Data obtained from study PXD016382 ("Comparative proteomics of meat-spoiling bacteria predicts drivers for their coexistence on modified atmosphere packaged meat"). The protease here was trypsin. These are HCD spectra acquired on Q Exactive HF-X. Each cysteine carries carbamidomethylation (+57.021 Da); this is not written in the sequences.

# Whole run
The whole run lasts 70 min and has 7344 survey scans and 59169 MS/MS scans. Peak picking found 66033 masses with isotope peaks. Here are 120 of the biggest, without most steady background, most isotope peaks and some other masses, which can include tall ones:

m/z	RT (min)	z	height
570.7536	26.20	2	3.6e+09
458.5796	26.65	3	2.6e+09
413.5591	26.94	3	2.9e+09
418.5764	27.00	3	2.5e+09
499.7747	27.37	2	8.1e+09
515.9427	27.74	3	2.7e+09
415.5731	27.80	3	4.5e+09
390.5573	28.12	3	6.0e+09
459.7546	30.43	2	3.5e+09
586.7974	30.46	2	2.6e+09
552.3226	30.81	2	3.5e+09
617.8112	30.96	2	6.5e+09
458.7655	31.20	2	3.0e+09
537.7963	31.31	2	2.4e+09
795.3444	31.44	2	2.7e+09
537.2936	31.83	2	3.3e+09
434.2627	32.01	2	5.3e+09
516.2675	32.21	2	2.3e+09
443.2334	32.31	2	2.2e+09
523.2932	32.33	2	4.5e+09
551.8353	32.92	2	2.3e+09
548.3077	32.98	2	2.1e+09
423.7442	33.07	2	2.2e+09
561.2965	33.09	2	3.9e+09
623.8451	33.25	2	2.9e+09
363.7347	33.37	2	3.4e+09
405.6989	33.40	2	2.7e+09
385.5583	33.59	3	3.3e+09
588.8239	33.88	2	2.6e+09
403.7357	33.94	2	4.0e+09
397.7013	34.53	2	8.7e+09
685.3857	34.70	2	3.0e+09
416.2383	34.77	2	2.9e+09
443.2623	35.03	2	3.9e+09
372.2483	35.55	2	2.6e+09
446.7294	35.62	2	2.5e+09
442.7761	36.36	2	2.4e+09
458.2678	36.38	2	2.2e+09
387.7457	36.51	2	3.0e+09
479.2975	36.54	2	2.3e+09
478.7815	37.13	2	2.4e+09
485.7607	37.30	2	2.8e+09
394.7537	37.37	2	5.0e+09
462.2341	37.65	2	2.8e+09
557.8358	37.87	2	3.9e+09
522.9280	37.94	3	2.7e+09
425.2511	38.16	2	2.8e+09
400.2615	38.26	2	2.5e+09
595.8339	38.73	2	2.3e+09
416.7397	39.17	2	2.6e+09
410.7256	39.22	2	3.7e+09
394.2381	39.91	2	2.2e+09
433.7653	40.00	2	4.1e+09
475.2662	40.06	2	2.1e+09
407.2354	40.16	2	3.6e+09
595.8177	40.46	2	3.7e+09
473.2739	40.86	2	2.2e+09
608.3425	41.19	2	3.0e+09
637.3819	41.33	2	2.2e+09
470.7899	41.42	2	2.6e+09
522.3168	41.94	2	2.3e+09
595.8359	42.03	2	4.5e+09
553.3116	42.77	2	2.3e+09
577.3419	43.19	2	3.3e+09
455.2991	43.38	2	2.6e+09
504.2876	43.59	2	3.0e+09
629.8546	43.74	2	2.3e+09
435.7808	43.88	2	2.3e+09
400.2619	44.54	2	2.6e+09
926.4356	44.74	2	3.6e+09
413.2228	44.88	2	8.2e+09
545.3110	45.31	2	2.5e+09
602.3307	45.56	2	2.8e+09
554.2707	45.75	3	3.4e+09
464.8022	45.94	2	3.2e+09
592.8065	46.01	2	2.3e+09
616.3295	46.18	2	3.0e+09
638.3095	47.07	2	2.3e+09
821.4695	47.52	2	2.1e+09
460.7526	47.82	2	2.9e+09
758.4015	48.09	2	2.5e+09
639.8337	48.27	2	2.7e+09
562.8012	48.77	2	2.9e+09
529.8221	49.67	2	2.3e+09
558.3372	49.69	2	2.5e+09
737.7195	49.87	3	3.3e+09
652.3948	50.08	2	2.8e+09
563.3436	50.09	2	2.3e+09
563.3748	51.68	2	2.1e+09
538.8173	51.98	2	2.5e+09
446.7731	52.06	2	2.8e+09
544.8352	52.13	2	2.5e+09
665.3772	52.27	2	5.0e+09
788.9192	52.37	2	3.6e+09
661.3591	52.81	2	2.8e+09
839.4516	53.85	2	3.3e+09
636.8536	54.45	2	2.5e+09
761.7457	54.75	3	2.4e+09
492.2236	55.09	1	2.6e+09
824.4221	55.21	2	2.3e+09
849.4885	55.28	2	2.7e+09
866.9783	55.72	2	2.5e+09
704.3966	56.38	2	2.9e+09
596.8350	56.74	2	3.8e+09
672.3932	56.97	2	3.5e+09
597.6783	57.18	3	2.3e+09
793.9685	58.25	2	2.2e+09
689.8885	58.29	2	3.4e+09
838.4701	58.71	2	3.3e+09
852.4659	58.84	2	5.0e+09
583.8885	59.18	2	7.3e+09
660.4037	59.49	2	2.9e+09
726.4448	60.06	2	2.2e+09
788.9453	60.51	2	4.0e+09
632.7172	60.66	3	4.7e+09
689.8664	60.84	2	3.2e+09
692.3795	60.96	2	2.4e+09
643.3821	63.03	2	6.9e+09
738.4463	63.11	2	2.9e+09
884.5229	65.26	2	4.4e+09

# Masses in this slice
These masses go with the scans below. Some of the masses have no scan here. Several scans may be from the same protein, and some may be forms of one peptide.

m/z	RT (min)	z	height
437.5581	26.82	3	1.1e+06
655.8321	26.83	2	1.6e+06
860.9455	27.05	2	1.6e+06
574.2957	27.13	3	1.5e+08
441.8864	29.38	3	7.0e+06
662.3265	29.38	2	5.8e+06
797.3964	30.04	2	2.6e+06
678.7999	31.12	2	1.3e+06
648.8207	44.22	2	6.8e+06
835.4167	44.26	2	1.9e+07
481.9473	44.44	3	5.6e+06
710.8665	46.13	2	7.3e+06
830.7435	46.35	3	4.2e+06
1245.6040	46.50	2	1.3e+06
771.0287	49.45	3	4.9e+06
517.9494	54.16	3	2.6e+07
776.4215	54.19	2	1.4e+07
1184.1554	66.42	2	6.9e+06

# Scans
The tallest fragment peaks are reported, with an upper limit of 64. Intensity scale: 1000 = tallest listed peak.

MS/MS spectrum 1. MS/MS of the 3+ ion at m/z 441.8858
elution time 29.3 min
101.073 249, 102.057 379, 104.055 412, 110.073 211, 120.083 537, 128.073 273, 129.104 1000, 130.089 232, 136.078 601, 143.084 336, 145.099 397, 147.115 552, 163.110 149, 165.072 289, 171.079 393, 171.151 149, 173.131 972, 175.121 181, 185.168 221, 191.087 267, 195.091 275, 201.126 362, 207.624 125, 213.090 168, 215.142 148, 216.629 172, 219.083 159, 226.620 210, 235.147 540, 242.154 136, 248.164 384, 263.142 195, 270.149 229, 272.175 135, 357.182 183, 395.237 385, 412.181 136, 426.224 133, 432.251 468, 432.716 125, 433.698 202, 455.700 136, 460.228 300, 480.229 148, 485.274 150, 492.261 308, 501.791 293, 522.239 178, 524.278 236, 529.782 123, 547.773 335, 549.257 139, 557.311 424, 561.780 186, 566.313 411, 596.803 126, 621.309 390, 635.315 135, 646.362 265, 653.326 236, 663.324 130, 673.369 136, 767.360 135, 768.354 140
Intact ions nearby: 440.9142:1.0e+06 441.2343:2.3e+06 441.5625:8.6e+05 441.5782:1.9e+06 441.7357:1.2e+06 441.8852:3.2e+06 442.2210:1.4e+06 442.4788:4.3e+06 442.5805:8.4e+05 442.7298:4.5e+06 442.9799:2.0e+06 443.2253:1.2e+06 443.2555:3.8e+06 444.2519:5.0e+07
Fragment matches: 147.115 [y1]; 248.164 [y2]; 395.237 [y3]; 524.278 [y4]; 653.326 [y5]; 767.360 [y6]; 432.716 [y7^2]; 596.803 [y10^2]; 460.228 [b4]; 129.104 [y1-18]; 130.089 [y1-17]; 635.315 [y5-18]; 102.057 [imm(E)]; 104.055 [imm(M)]; 120.083 [imm(F)]
Peptide: MKEAPNEEFTK 99%
From: UvrABC system protein C (uvrC, A0A1D2JQY3)

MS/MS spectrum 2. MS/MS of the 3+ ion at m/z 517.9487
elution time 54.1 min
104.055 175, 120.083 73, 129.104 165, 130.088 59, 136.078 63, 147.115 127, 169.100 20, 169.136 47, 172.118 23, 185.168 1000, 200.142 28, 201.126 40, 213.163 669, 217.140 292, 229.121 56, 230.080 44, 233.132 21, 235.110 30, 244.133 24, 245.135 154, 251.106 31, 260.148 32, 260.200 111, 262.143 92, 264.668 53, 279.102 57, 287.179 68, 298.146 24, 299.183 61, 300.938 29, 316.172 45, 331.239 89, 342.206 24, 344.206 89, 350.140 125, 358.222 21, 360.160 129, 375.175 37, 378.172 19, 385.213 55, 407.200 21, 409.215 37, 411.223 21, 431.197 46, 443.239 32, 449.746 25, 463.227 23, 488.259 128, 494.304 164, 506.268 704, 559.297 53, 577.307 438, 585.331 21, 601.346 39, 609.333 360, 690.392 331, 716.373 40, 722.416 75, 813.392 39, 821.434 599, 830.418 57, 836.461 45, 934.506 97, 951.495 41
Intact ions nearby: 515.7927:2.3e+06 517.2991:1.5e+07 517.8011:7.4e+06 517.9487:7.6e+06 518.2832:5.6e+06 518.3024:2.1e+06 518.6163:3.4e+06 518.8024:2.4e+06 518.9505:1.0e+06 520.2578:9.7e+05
Fragment matches: 147.115 [y1]; 260.200 [y2]; 331.239 [y3]; 494.304 [y4]; 609.333 [y5]; 722.416 [y6]; 836.461 [y7]; 951.495 [y8]; 260.148 [b2]; 375.175 [b3]; 488.259 [b4]; 601.346 [b5]; 716.373 [b6]; 830.418 [b7]; 129.104 [y1-18]; 130.088 [y1-17]; 813.392 [b7-17]; 407.200 [b7-17^2]; 342.206 [int DLI]; 350.140 [int DYA]; 463.227 [int IDYA]; 104.055 [imm(M)]; 136.078 [imm(Y)]
Peptide: MKDLIDNIDYALK 99%
From: DUF262 domain-containing protein (CNY62_09885, A0A291KHV5)
Apparently also in the isolation window: VLMIAPFDK [z=2] - 213.163 [b2]; 262.143 [y2]; 344.206 [b3]; 409.215 [y3]; 506.268 [y4]; 577.307 [y5]; 690.392 [y6]; 821.434 [y7]

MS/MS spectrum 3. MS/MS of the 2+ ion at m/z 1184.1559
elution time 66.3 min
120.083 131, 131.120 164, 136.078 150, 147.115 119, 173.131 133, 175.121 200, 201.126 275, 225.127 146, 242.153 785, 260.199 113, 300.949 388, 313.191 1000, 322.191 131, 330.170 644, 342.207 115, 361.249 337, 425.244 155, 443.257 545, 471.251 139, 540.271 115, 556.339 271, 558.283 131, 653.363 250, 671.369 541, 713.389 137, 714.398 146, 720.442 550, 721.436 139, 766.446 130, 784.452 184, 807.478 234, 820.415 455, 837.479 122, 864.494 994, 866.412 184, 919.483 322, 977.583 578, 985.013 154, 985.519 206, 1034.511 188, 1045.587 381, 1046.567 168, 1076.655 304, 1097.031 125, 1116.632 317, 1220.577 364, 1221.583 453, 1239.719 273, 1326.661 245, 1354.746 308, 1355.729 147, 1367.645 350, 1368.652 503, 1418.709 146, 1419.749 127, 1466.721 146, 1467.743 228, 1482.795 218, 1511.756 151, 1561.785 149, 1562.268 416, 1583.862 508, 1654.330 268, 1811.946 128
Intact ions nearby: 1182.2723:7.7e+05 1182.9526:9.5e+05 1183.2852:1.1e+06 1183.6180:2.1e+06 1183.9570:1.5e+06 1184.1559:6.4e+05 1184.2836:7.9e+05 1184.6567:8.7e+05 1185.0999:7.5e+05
Fragment matches: 147.115 [y1]; 260.199 [y2]; 361.249 [y3]; 720.442 [y6]; 807.478 [y7]; 864.494 [y8]; 977.583 [y9]; 1076.655 [y10]; 1239.719 [y11]; 1354.746 [y12]; 1482.795 [y13]; 1583.862 [y14]; 1811.946 [y16]; 201.126 [b2]; 330.170 [b3]; 443.257 [b4]; 556.339 [b5]; 671.369 [b6]; 784.452 [b7]; 425.244 [b4-18]; 653.363 [b6-18]; 766.446 [b7-18]; 173.131 [a2]; 342.207 [int LLD]; 471.251 [int ELLD]; 136.078 [imm(Y)]
Peptide: SLELLDITQDYVIGSPYVTIK 99%
From: DUF262 domain-containing protein (CNY62_09885, A0A291KHV5)

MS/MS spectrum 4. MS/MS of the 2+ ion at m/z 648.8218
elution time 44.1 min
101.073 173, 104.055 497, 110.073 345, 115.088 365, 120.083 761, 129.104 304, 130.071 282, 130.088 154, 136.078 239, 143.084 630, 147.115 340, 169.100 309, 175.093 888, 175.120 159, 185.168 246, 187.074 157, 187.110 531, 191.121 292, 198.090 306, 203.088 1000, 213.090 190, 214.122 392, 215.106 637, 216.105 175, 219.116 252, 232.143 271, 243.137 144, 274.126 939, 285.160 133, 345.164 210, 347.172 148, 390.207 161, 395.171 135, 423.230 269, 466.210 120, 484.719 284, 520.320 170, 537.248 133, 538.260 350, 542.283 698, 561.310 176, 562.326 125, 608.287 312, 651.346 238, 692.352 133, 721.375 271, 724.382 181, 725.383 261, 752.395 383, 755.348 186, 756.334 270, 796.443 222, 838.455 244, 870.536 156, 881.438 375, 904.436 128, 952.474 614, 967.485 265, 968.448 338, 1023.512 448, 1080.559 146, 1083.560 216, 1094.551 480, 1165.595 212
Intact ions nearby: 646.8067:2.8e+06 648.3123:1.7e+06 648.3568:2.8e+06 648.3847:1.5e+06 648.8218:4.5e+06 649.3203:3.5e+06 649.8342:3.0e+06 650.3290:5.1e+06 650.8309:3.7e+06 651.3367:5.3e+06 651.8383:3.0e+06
Fragment matches: 147.115 [y1]; 423.230 [y3]; 538.260 [y4]; 651.346 [y5]; 752.395 [y6]; 881.438 [y7]; 952.474 [y8]; 1023.512 [y9]; 1094.551 [y10]; 1165.595 [y11]; 203.088 [b2]; 274.126 [b3]; 345.164 [b4]; 129.104 [y1-18]; 130.088 [y1-17]; 175.093 [a2]; 115.088 [int AA-28]; 143.084 [int AA]; 214.122 [int AAA]; 285.160 [int AAAA]; 104.055 [imm(M)]; 120.083 [imm(F)]
Peptide: MAAAAETLDFEK 99%
From: UvrABC system protein C (uvrC, A0A1D2JQY3)

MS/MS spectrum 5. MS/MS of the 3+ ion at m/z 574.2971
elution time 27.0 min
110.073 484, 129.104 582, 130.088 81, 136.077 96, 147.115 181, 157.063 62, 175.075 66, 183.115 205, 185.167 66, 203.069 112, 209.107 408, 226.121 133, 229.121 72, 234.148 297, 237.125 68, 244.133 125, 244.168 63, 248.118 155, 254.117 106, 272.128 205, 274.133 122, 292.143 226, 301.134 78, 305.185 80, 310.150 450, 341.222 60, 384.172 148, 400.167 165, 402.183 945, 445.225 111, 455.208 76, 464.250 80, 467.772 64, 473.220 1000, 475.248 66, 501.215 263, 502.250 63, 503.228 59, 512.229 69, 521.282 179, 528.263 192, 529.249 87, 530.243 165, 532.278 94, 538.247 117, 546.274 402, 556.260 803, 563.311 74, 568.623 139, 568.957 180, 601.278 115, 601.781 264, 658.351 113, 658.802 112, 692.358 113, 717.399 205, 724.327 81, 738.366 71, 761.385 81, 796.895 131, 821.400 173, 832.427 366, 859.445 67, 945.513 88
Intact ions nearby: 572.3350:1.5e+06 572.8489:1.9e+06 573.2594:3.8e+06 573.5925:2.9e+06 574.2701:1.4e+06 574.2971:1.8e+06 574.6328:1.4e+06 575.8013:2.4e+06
Fragment matches: 147.115 [y1]; 234.148 [y2]; 563.311 [y5]; 692.358 [y6]; 821.400 [y7]; 475.248 [y8^2]; 532.278 [y9^2]; 761.385 [y13^2]; 796.895 [y14^2]; 658.351 [b6]; 129.104 [y1-18]; 130.088 [y1-17]; 183.115 [b2-17]; 568.623 [p-17^3]; 568.957 [p-17^3 M+1]
Peptide: KAETLDNKEESLESK 90%
From: Ribonuclease Y (rny, A0A1D2LR56)

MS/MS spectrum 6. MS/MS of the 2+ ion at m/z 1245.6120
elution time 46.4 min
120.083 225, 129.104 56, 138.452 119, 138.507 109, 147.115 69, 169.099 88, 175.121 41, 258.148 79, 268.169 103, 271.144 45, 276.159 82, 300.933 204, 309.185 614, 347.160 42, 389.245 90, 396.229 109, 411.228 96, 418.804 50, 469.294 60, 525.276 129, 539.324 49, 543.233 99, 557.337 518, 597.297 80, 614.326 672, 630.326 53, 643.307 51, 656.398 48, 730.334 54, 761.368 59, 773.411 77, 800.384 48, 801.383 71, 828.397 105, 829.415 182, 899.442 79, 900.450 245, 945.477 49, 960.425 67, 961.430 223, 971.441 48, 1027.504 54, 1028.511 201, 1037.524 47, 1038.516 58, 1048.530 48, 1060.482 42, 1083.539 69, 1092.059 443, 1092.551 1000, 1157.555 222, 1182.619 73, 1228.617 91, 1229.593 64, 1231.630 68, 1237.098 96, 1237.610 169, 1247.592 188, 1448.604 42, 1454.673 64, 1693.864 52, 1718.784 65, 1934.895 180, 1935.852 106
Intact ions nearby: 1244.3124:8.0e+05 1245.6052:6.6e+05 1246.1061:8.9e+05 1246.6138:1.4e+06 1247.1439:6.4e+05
Fragment matches: 147.115 [y1]; 276.159 [y2]; 389.245 [y3]; 557.337 [y5]; 773.411 [y7]; 1037.524 [y9]; 1934.895 [y16]; 469.294 [b4]; 129.104 [y1-18]; 258.148 [y2-18]; 539.324 [y5-18]; 1237.098 [p-17^2]; 120.083 [imm(F)]; 1237.610 [p-17^2 M+1]
Peptide: RNVVSNFTENYETYSEPAIEK 90%
From: DUF262 domain-containing protein (CNY62_09885, A0A291KHV5)

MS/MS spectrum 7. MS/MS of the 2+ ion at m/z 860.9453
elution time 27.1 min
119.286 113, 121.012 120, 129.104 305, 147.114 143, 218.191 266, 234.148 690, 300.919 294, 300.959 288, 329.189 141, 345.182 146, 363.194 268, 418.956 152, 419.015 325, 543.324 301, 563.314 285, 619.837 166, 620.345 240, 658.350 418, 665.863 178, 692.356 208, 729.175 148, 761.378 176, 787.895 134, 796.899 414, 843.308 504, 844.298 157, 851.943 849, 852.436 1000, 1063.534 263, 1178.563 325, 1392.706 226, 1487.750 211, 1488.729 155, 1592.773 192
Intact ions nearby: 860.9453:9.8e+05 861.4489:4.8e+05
Same neutral mass as scan 5, at another charge and at about the same time. Shared peaks include that scan's b6, y1, y2, y5, y6, y13^2 and y14^2.
Fragment matches: 147.114 [y1]; 234.148 [y2]; 363.194 [y3]; 563.314 [y5]; 692.356 [y6]; 1063.534 [y9]; 1178.563 [y10]; 1392.706 [y12]; 761.378 [y13^2]; 1592.773 [y14]; 796.899 [y14^2]; 329.189 [b3]; 543.324 [b5]; 658.350 [b6]; 1487.750 [b13]; 787.895 [b14^2]; 129.104 [y1-18]; 345.182 [y3-18]; 851.943 [p-18^2]; 852.436 [p-17^2]
Peptide: KAETLDNKEESLESK 99%
From: Ribonuclease Y (rny, A0A1D2LR56)

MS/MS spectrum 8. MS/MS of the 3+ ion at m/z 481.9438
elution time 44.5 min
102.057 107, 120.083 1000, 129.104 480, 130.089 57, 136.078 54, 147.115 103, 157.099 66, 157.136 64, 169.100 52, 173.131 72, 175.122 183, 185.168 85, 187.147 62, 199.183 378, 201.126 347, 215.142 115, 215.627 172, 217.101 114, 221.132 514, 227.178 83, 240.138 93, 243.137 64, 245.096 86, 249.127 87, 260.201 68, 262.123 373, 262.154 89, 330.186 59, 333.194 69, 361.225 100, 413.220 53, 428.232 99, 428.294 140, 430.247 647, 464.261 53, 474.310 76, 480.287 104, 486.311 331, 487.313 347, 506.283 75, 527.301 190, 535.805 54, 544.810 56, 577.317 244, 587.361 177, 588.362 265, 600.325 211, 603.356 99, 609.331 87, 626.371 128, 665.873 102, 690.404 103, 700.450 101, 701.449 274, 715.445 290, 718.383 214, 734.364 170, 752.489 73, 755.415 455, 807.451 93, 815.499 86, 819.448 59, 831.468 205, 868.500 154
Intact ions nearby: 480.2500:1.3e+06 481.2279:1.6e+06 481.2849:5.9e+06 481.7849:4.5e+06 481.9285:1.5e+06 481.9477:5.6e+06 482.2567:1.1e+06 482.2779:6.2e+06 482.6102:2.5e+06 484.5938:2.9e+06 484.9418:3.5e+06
Fragment matches: 175.122 [y1]; 262.154 [y2]; 361.225 [y3]; 474.310 [y4]; 603.356 [y5]; 718.383 [y6]; 831.468 [y7]; 480.287 [y8^2]; 544.810 [y9^2]; 609.331 [y10^2]; 665.873 [y11^2]; 227.178 [b2]; 535.805 [y9-18^2]; 600.325 [y10-18^2]; 199.183 [a2]; 102.057 [imm(E)]
Peptide: IIEEKLDEIVSR 90%
From: DUF262 domain-containing protein (CNY62_09885, A0A291KHV5)

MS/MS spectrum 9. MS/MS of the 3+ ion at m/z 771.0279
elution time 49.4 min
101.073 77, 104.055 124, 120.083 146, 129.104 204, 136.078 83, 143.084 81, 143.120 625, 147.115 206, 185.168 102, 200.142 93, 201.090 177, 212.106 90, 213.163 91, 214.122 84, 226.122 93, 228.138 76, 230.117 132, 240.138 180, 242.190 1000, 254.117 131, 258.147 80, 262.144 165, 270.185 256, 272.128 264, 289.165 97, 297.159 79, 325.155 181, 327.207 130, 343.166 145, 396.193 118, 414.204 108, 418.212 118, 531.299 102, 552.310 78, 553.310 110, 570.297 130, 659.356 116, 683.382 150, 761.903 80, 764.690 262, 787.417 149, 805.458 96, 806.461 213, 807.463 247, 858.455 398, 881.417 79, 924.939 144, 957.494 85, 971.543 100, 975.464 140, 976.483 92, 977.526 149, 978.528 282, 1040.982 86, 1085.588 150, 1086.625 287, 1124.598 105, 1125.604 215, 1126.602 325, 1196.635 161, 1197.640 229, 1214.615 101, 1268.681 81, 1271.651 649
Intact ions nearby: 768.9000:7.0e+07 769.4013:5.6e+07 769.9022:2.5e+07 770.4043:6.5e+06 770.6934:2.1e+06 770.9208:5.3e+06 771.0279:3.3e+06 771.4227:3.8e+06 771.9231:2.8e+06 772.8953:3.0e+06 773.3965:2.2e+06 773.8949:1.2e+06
Fragment matches: 147.115 [y1]; 262.144 [y2]; 881.417 [y15^2]; 924.939 [y16^2]; 975.464 [y17^2]; 1040.982 [y18^2]; 230.117 [b2]; 129.104 [y1-18]; 212.106 [b2-18]; 101.073 [a1]; 764.690 [p-18^3]; 104.055 [imm(M)]; 120.083 [imm(F)]; 136.078 [imm(Y)]
Peptide: QTMTSNDFTDRDVFGYAVDK selected as M+1 90%
From: UvrABC system protein C (uvrC, A0A1D2JQY3)

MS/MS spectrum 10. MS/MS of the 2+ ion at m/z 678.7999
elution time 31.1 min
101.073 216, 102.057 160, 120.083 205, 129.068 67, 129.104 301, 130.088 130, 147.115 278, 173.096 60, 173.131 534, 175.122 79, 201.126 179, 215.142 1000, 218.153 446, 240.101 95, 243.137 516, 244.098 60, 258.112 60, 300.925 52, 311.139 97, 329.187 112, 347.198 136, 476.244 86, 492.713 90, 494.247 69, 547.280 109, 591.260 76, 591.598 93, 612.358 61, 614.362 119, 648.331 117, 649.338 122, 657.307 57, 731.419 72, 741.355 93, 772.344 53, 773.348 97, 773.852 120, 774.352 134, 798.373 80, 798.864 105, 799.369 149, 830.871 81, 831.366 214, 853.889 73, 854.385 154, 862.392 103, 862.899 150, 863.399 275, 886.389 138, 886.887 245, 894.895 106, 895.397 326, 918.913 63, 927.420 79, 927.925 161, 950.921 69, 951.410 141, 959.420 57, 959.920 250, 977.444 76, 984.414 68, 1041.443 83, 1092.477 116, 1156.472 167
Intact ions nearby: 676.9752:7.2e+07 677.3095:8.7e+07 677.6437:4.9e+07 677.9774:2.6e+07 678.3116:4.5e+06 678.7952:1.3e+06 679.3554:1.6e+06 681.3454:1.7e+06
Fragment matches: 175.122 [y1]; 494.247 [y4]; 657.307 [y5]; 772.344 [y6]; 984.414 [y8]; 492.713 [y8^2]; 1041.443 [y9]; 1156.472 [y10]; 201.126 [b2]; 977.444 [y9-64]; 1092.477 [y10-64]; 173.131 [a2]
Peptide: TVDGPDDYATM[Oxidation]R 90%
From: UvrABC system protein C (uvrC, A0A1D2JQY3)

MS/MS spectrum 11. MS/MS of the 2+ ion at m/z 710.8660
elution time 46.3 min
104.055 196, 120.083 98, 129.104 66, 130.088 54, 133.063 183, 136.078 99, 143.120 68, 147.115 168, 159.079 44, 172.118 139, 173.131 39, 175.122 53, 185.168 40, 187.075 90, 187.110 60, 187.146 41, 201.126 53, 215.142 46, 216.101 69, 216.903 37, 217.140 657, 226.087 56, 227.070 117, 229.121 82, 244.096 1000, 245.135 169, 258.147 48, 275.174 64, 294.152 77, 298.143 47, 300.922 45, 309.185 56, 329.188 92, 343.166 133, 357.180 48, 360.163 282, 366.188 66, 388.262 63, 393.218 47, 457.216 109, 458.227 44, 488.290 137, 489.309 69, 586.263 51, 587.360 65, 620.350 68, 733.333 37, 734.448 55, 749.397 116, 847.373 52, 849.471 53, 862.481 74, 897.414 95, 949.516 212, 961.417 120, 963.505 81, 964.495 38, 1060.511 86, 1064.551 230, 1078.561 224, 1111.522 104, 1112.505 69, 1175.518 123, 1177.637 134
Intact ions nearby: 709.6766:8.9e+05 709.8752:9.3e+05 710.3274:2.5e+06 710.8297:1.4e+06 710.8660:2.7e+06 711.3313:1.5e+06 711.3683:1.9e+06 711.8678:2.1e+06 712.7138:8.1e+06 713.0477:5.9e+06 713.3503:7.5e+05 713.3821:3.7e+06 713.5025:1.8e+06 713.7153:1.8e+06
Fragment matches: 147.115 [y1]; 275.174 [y2]; 388.262 [y3]; 489.309 [y4]; 620.350 [y5]; 749.397 [y6]; 862.481 [y7]; 949.516 [y8]; 1078.561 [y9]; 1177.637 [y10]; 244.096 [b2]; 343.166 [b3]; 129.104 [y1-18]; 130.088 [y1-17]; 258.147 [y2-17]; 226.087 [b2-18]; 227.070 [b2-17]; 216.101 [a2]; 173.131 [int SI-28]; 187.146 [int TI-28]; 201.126 [int SI]; 215.142 [int TI]; 229.121 [int VE]; 357.180 [int QVE]; 104.055 [imm(M)]
Peptide: DQVESIEMTIQK 99%
From: UvrABC system protein C (uvrC, A0A1D2JQY3)
Apparently also in the isolation window: MLDVNNFEYM[Oxidation]K [z=2] - 245.135 [b2]; 294.152 [y2]; 360.163 [b3]; 457.216 [y3]; 586.263 [y4]; 733.333 [y5]; 847.373 [y6]; 961.417 [y7]; 1175.518 [y9]

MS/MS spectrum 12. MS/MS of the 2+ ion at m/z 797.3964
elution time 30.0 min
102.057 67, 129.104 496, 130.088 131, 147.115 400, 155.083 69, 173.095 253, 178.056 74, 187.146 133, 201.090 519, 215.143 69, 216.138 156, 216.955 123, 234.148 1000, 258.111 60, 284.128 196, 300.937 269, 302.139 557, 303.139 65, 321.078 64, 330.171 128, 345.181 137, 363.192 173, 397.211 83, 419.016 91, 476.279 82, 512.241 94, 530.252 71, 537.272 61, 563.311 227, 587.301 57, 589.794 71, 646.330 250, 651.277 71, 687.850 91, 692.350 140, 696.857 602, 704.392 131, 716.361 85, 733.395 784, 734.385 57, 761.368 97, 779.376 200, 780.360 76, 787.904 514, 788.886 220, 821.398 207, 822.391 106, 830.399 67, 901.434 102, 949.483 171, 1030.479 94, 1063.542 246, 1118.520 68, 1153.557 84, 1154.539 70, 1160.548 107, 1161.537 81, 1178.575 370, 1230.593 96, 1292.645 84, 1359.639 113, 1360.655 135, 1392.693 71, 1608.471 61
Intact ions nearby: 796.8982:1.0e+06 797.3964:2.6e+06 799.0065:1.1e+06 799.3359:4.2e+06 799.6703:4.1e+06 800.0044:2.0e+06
Fragment matches: 147.115 [y1]; 234.148 [y2]; 363.192 [y3]; 476.279 [y4]; 563.311 [y5]; 692.350 [y6]; 821.398 [y7]; 949.483 [y8]; 1063.542 [y9]; 1178.575 [y10]; 589.794 [y10^2]; 646.330 [y11^2]; 1392.693 [y12]; 696.857 [y12^2]; 761.368 [y13^2]; 201.090 [b2]; 302.139 [b3]; 530.252 [b5]; 901.434 [b8]; 1030.479 [b9]; 1230.593 [b11]; 1359.639 [b12]; 129.104 [y1-18]; 130.088 [y1-17]; 216.138 [y2-18]; 345.181 [y3-18]; 1160.548 [y10-18]; 1161.537 [y10-17]; 687.850 [y12-18^2]; 284.128 [b3-18]; 397.211 [b4-18]; 512.241 [b5-18]; 173.095 [a2]; 787.904 [p-18^2]; 187.146 [int TL-28]; 215.143 [int TL]; 330.171 [int TLD]; 102.057 [imm(E)]
Peptide: AETLDNKEESLESK selected as M+1 99%
From: Ribonuclease Y (rny, A0A1D2LR56)

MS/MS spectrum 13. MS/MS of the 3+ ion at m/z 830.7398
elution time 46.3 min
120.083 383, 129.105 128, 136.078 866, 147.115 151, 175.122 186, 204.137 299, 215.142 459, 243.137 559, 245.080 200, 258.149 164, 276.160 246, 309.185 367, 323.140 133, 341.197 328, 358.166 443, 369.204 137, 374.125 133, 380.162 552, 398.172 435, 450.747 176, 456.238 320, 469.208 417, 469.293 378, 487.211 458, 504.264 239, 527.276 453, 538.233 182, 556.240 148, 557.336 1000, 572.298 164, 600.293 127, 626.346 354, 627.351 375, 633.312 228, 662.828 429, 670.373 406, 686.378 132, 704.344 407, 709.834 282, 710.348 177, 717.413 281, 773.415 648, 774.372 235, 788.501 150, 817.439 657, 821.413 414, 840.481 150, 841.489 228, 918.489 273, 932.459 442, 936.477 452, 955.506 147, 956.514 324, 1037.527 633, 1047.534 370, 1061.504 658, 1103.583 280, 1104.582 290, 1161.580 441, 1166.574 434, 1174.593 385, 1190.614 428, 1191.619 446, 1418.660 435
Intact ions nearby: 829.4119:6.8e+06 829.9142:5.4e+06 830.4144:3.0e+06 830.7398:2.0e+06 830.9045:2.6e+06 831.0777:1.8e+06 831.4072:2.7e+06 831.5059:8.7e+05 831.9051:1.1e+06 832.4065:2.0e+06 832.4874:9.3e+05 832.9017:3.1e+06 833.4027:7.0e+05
The same neutral mass as scan 6, in a different charge state and at about the same time. The peaks in common include scan 6's b4, y1, y2, y5, y7 and y9.
Fragment matches: 147.115 [y1]; 276.160 [y2]; 557.336 [y5]; 686.378 [y6]; 773.415 [y7]; 936.477 [y8]; 1037.527 [y9]; 1166.574 [y10]; 469.293 [b4]; 670.373 [b6]; 817.439 [b7]; 918.489 [b8]; 1047.534 [b9]; 1161.580 [b10]; 662.828 [b11^2]; 129.105 [y1-18]; 258.149 [y2-18]; 450.747 [b8-18^2]; 120.083 [imm(F)]; 136.078 [imm(Y)]
Peptide: RNVVSNFTENYETYSEPAIEK 99%
From: DUF262 domain-containing protein (CNY62_09885, A0A291KHV5)
Apparently also in the isolation window: IEDELEDLAEYHGK [z=2] - 204.137 [y2]; 243.137 [b2]; 341.197 [y3]; 358.166 [b3]; 487.211 [b4]; 504.264 [y4]; 600.293 [b5]; 633.312 [y5]; 704.344 [y6]; 932.459 [y8]; 1061.504 [y9]; 1174.593 [y10]; 1418.660 [y12]

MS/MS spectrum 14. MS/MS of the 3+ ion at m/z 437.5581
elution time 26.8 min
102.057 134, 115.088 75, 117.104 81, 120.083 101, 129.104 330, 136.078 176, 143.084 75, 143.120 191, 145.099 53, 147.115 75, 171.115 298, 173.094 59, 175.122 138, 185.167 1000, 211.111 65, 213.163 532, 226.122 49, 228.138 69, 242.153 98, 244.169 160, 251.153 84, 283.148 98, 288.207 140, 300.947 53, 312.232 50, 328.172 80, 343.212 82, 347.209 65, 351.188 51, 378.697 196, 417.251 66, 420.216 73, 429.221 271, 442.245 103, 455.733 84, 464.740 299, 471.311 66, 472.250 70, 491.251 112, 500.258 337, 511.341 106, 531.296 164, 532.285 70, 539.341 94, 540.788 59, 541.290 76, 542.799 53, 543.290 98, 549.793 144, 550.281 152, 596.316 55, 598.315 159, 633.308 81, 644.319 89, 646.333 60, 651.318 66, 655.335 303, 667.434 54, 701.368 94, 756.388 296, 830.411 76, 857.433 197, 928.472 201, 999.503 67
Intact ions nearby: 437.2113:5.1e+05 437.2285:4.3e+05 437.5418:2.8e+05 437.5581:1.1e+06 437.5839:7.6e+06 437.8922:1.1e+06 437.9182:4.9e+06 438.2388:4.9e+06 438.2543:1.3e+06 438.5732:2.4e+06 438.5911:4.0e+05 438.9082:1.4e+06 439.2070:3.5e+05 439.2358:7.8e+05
Fragment matches: 175.122 [y1]; 288.207 [y2]; 417.251 [y3]; 531.296 [y4]; 651.318 [b5]; 633.308 [b5-18]; 102.057 [imm(E)]; 136.078 [imm(Y)]
Peptide: YRTETENELR 90%
From: Ribonuclease Y (rny, A0A1D2LR56)

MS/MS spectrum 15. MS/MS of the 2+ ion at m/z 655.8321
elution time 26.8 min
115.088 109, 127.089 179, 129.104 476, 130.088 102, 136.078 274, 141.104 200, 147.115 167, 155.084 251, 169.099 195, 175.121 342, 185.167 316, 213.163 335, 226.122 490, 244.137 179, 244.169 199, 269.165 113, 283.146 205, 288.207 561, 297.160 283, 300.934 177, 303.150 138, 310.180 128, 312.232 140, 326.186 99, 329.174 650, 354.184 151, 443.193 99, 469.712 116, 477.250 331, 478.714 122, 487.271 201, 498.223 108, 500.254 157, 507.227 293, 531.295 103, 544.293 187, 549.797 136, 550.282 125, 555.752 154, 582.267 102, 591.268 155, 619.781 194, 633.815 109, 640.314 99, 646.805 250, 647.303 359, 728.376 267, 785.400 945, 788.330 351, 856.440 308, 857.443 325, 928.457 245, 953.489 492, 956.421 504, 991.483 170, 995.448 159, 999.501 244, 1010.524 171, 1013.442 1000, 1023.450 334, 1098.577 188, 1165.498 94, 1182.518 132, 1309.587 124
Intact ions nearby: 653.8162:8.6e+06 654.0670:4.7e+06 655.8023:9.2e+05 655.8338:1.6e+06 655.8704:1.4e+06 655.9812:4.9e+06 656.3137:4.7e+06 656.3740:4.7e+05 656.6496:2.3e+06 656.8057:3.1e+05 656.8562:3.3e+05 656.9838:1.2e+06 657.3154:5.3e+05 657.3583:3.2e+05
The same neutral mass as scan 14, in a different charge state and at about the same time. The peaks in common include that scan's y1, y2 and y4.
Fragment matches: 175.121 [y1]; 288.207 [y2]; 531.295 [y4]; 991.483 [y8]; 1023.450 [b8]; 303.150 [b2-17]; 136.078 [imm(Y)]
Peptide: YRTETENELR 90%
From: Ribonuclease Y (rny, A0A1D2LR56)

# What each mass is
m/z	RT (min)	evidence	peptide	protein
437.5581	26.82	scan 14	YRTETENELR	rny
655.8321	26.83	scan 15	YRTETENELR	rny
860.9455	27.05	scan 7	KAETLDNKEESLESK	rny
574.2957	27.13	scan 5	KAETLDNKEESLESK	rny
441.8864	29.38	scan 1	MKEAPNEEFTK	uvrC
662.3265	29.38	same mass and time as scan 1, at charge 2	MKEAPNEEFTK	uvrC
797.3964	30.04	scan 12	AETLDNKEESLESK selected as M+1	rny
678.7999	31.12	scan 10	TVDGPDDYATM[Oxidation]R	uvrC
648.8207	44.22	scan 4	MAAAAETLDFEK	uvrC
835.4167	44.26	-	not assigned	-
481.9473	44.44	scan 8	IIEEKLDEIVSR	DUF262 domain-containing protein (A0A291KHV5)
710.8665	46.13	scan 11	DQVESIEMTIQK	uvrC
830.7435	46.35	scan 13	RNVVSNFTENYETYSEPAIEK	DUF262 domain-containing protein (A0A291KHV5)
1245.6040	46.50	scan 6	RNVVSNFTENYETYSEPAIEK	DUF262 domain-containing protein (A0A291KHV5)
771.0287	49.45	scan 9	QTMTSNDFTDRDVFGYAVDK selected as M+1	uvrC
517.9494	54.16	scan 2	MKDLIDNIDYALK	DUF262 domain-containing protein (A0A291KHV5)
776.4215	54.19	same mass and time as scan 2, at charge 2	MKDLIDNIDYALK	DUF262 domain-containing protein (A0A291KHV5)
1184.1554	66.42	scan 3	SLELLDITQDYVIGSPYVTIK	DUF262 domain-containing protein (A0A291KHV5)

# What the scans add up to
- Scans 1, 4, 9, 10 and 11: 5 peptides of UvrABC system protein C (uvrC, A0A1D2JQY3). These scans cover residues 206-217, 223-254, 418-429 and 563-573 of its 590 residues.
- Scans 2, 3, 6, 8 and 13: 4 peptides of DUF262 domain-containing protein (CNY62_09885, A0A291KHV5). These scans cover residues 2-22, 216-227, 294-306 and 320-340 of its 351 residues.
- Scans 5, 7, 12, 14 and 15: 3 peptides of Ribonuclease Y (rny, A0A1D2LR56). These scans cover residues 69-78 and 101-115 of its 520 residues.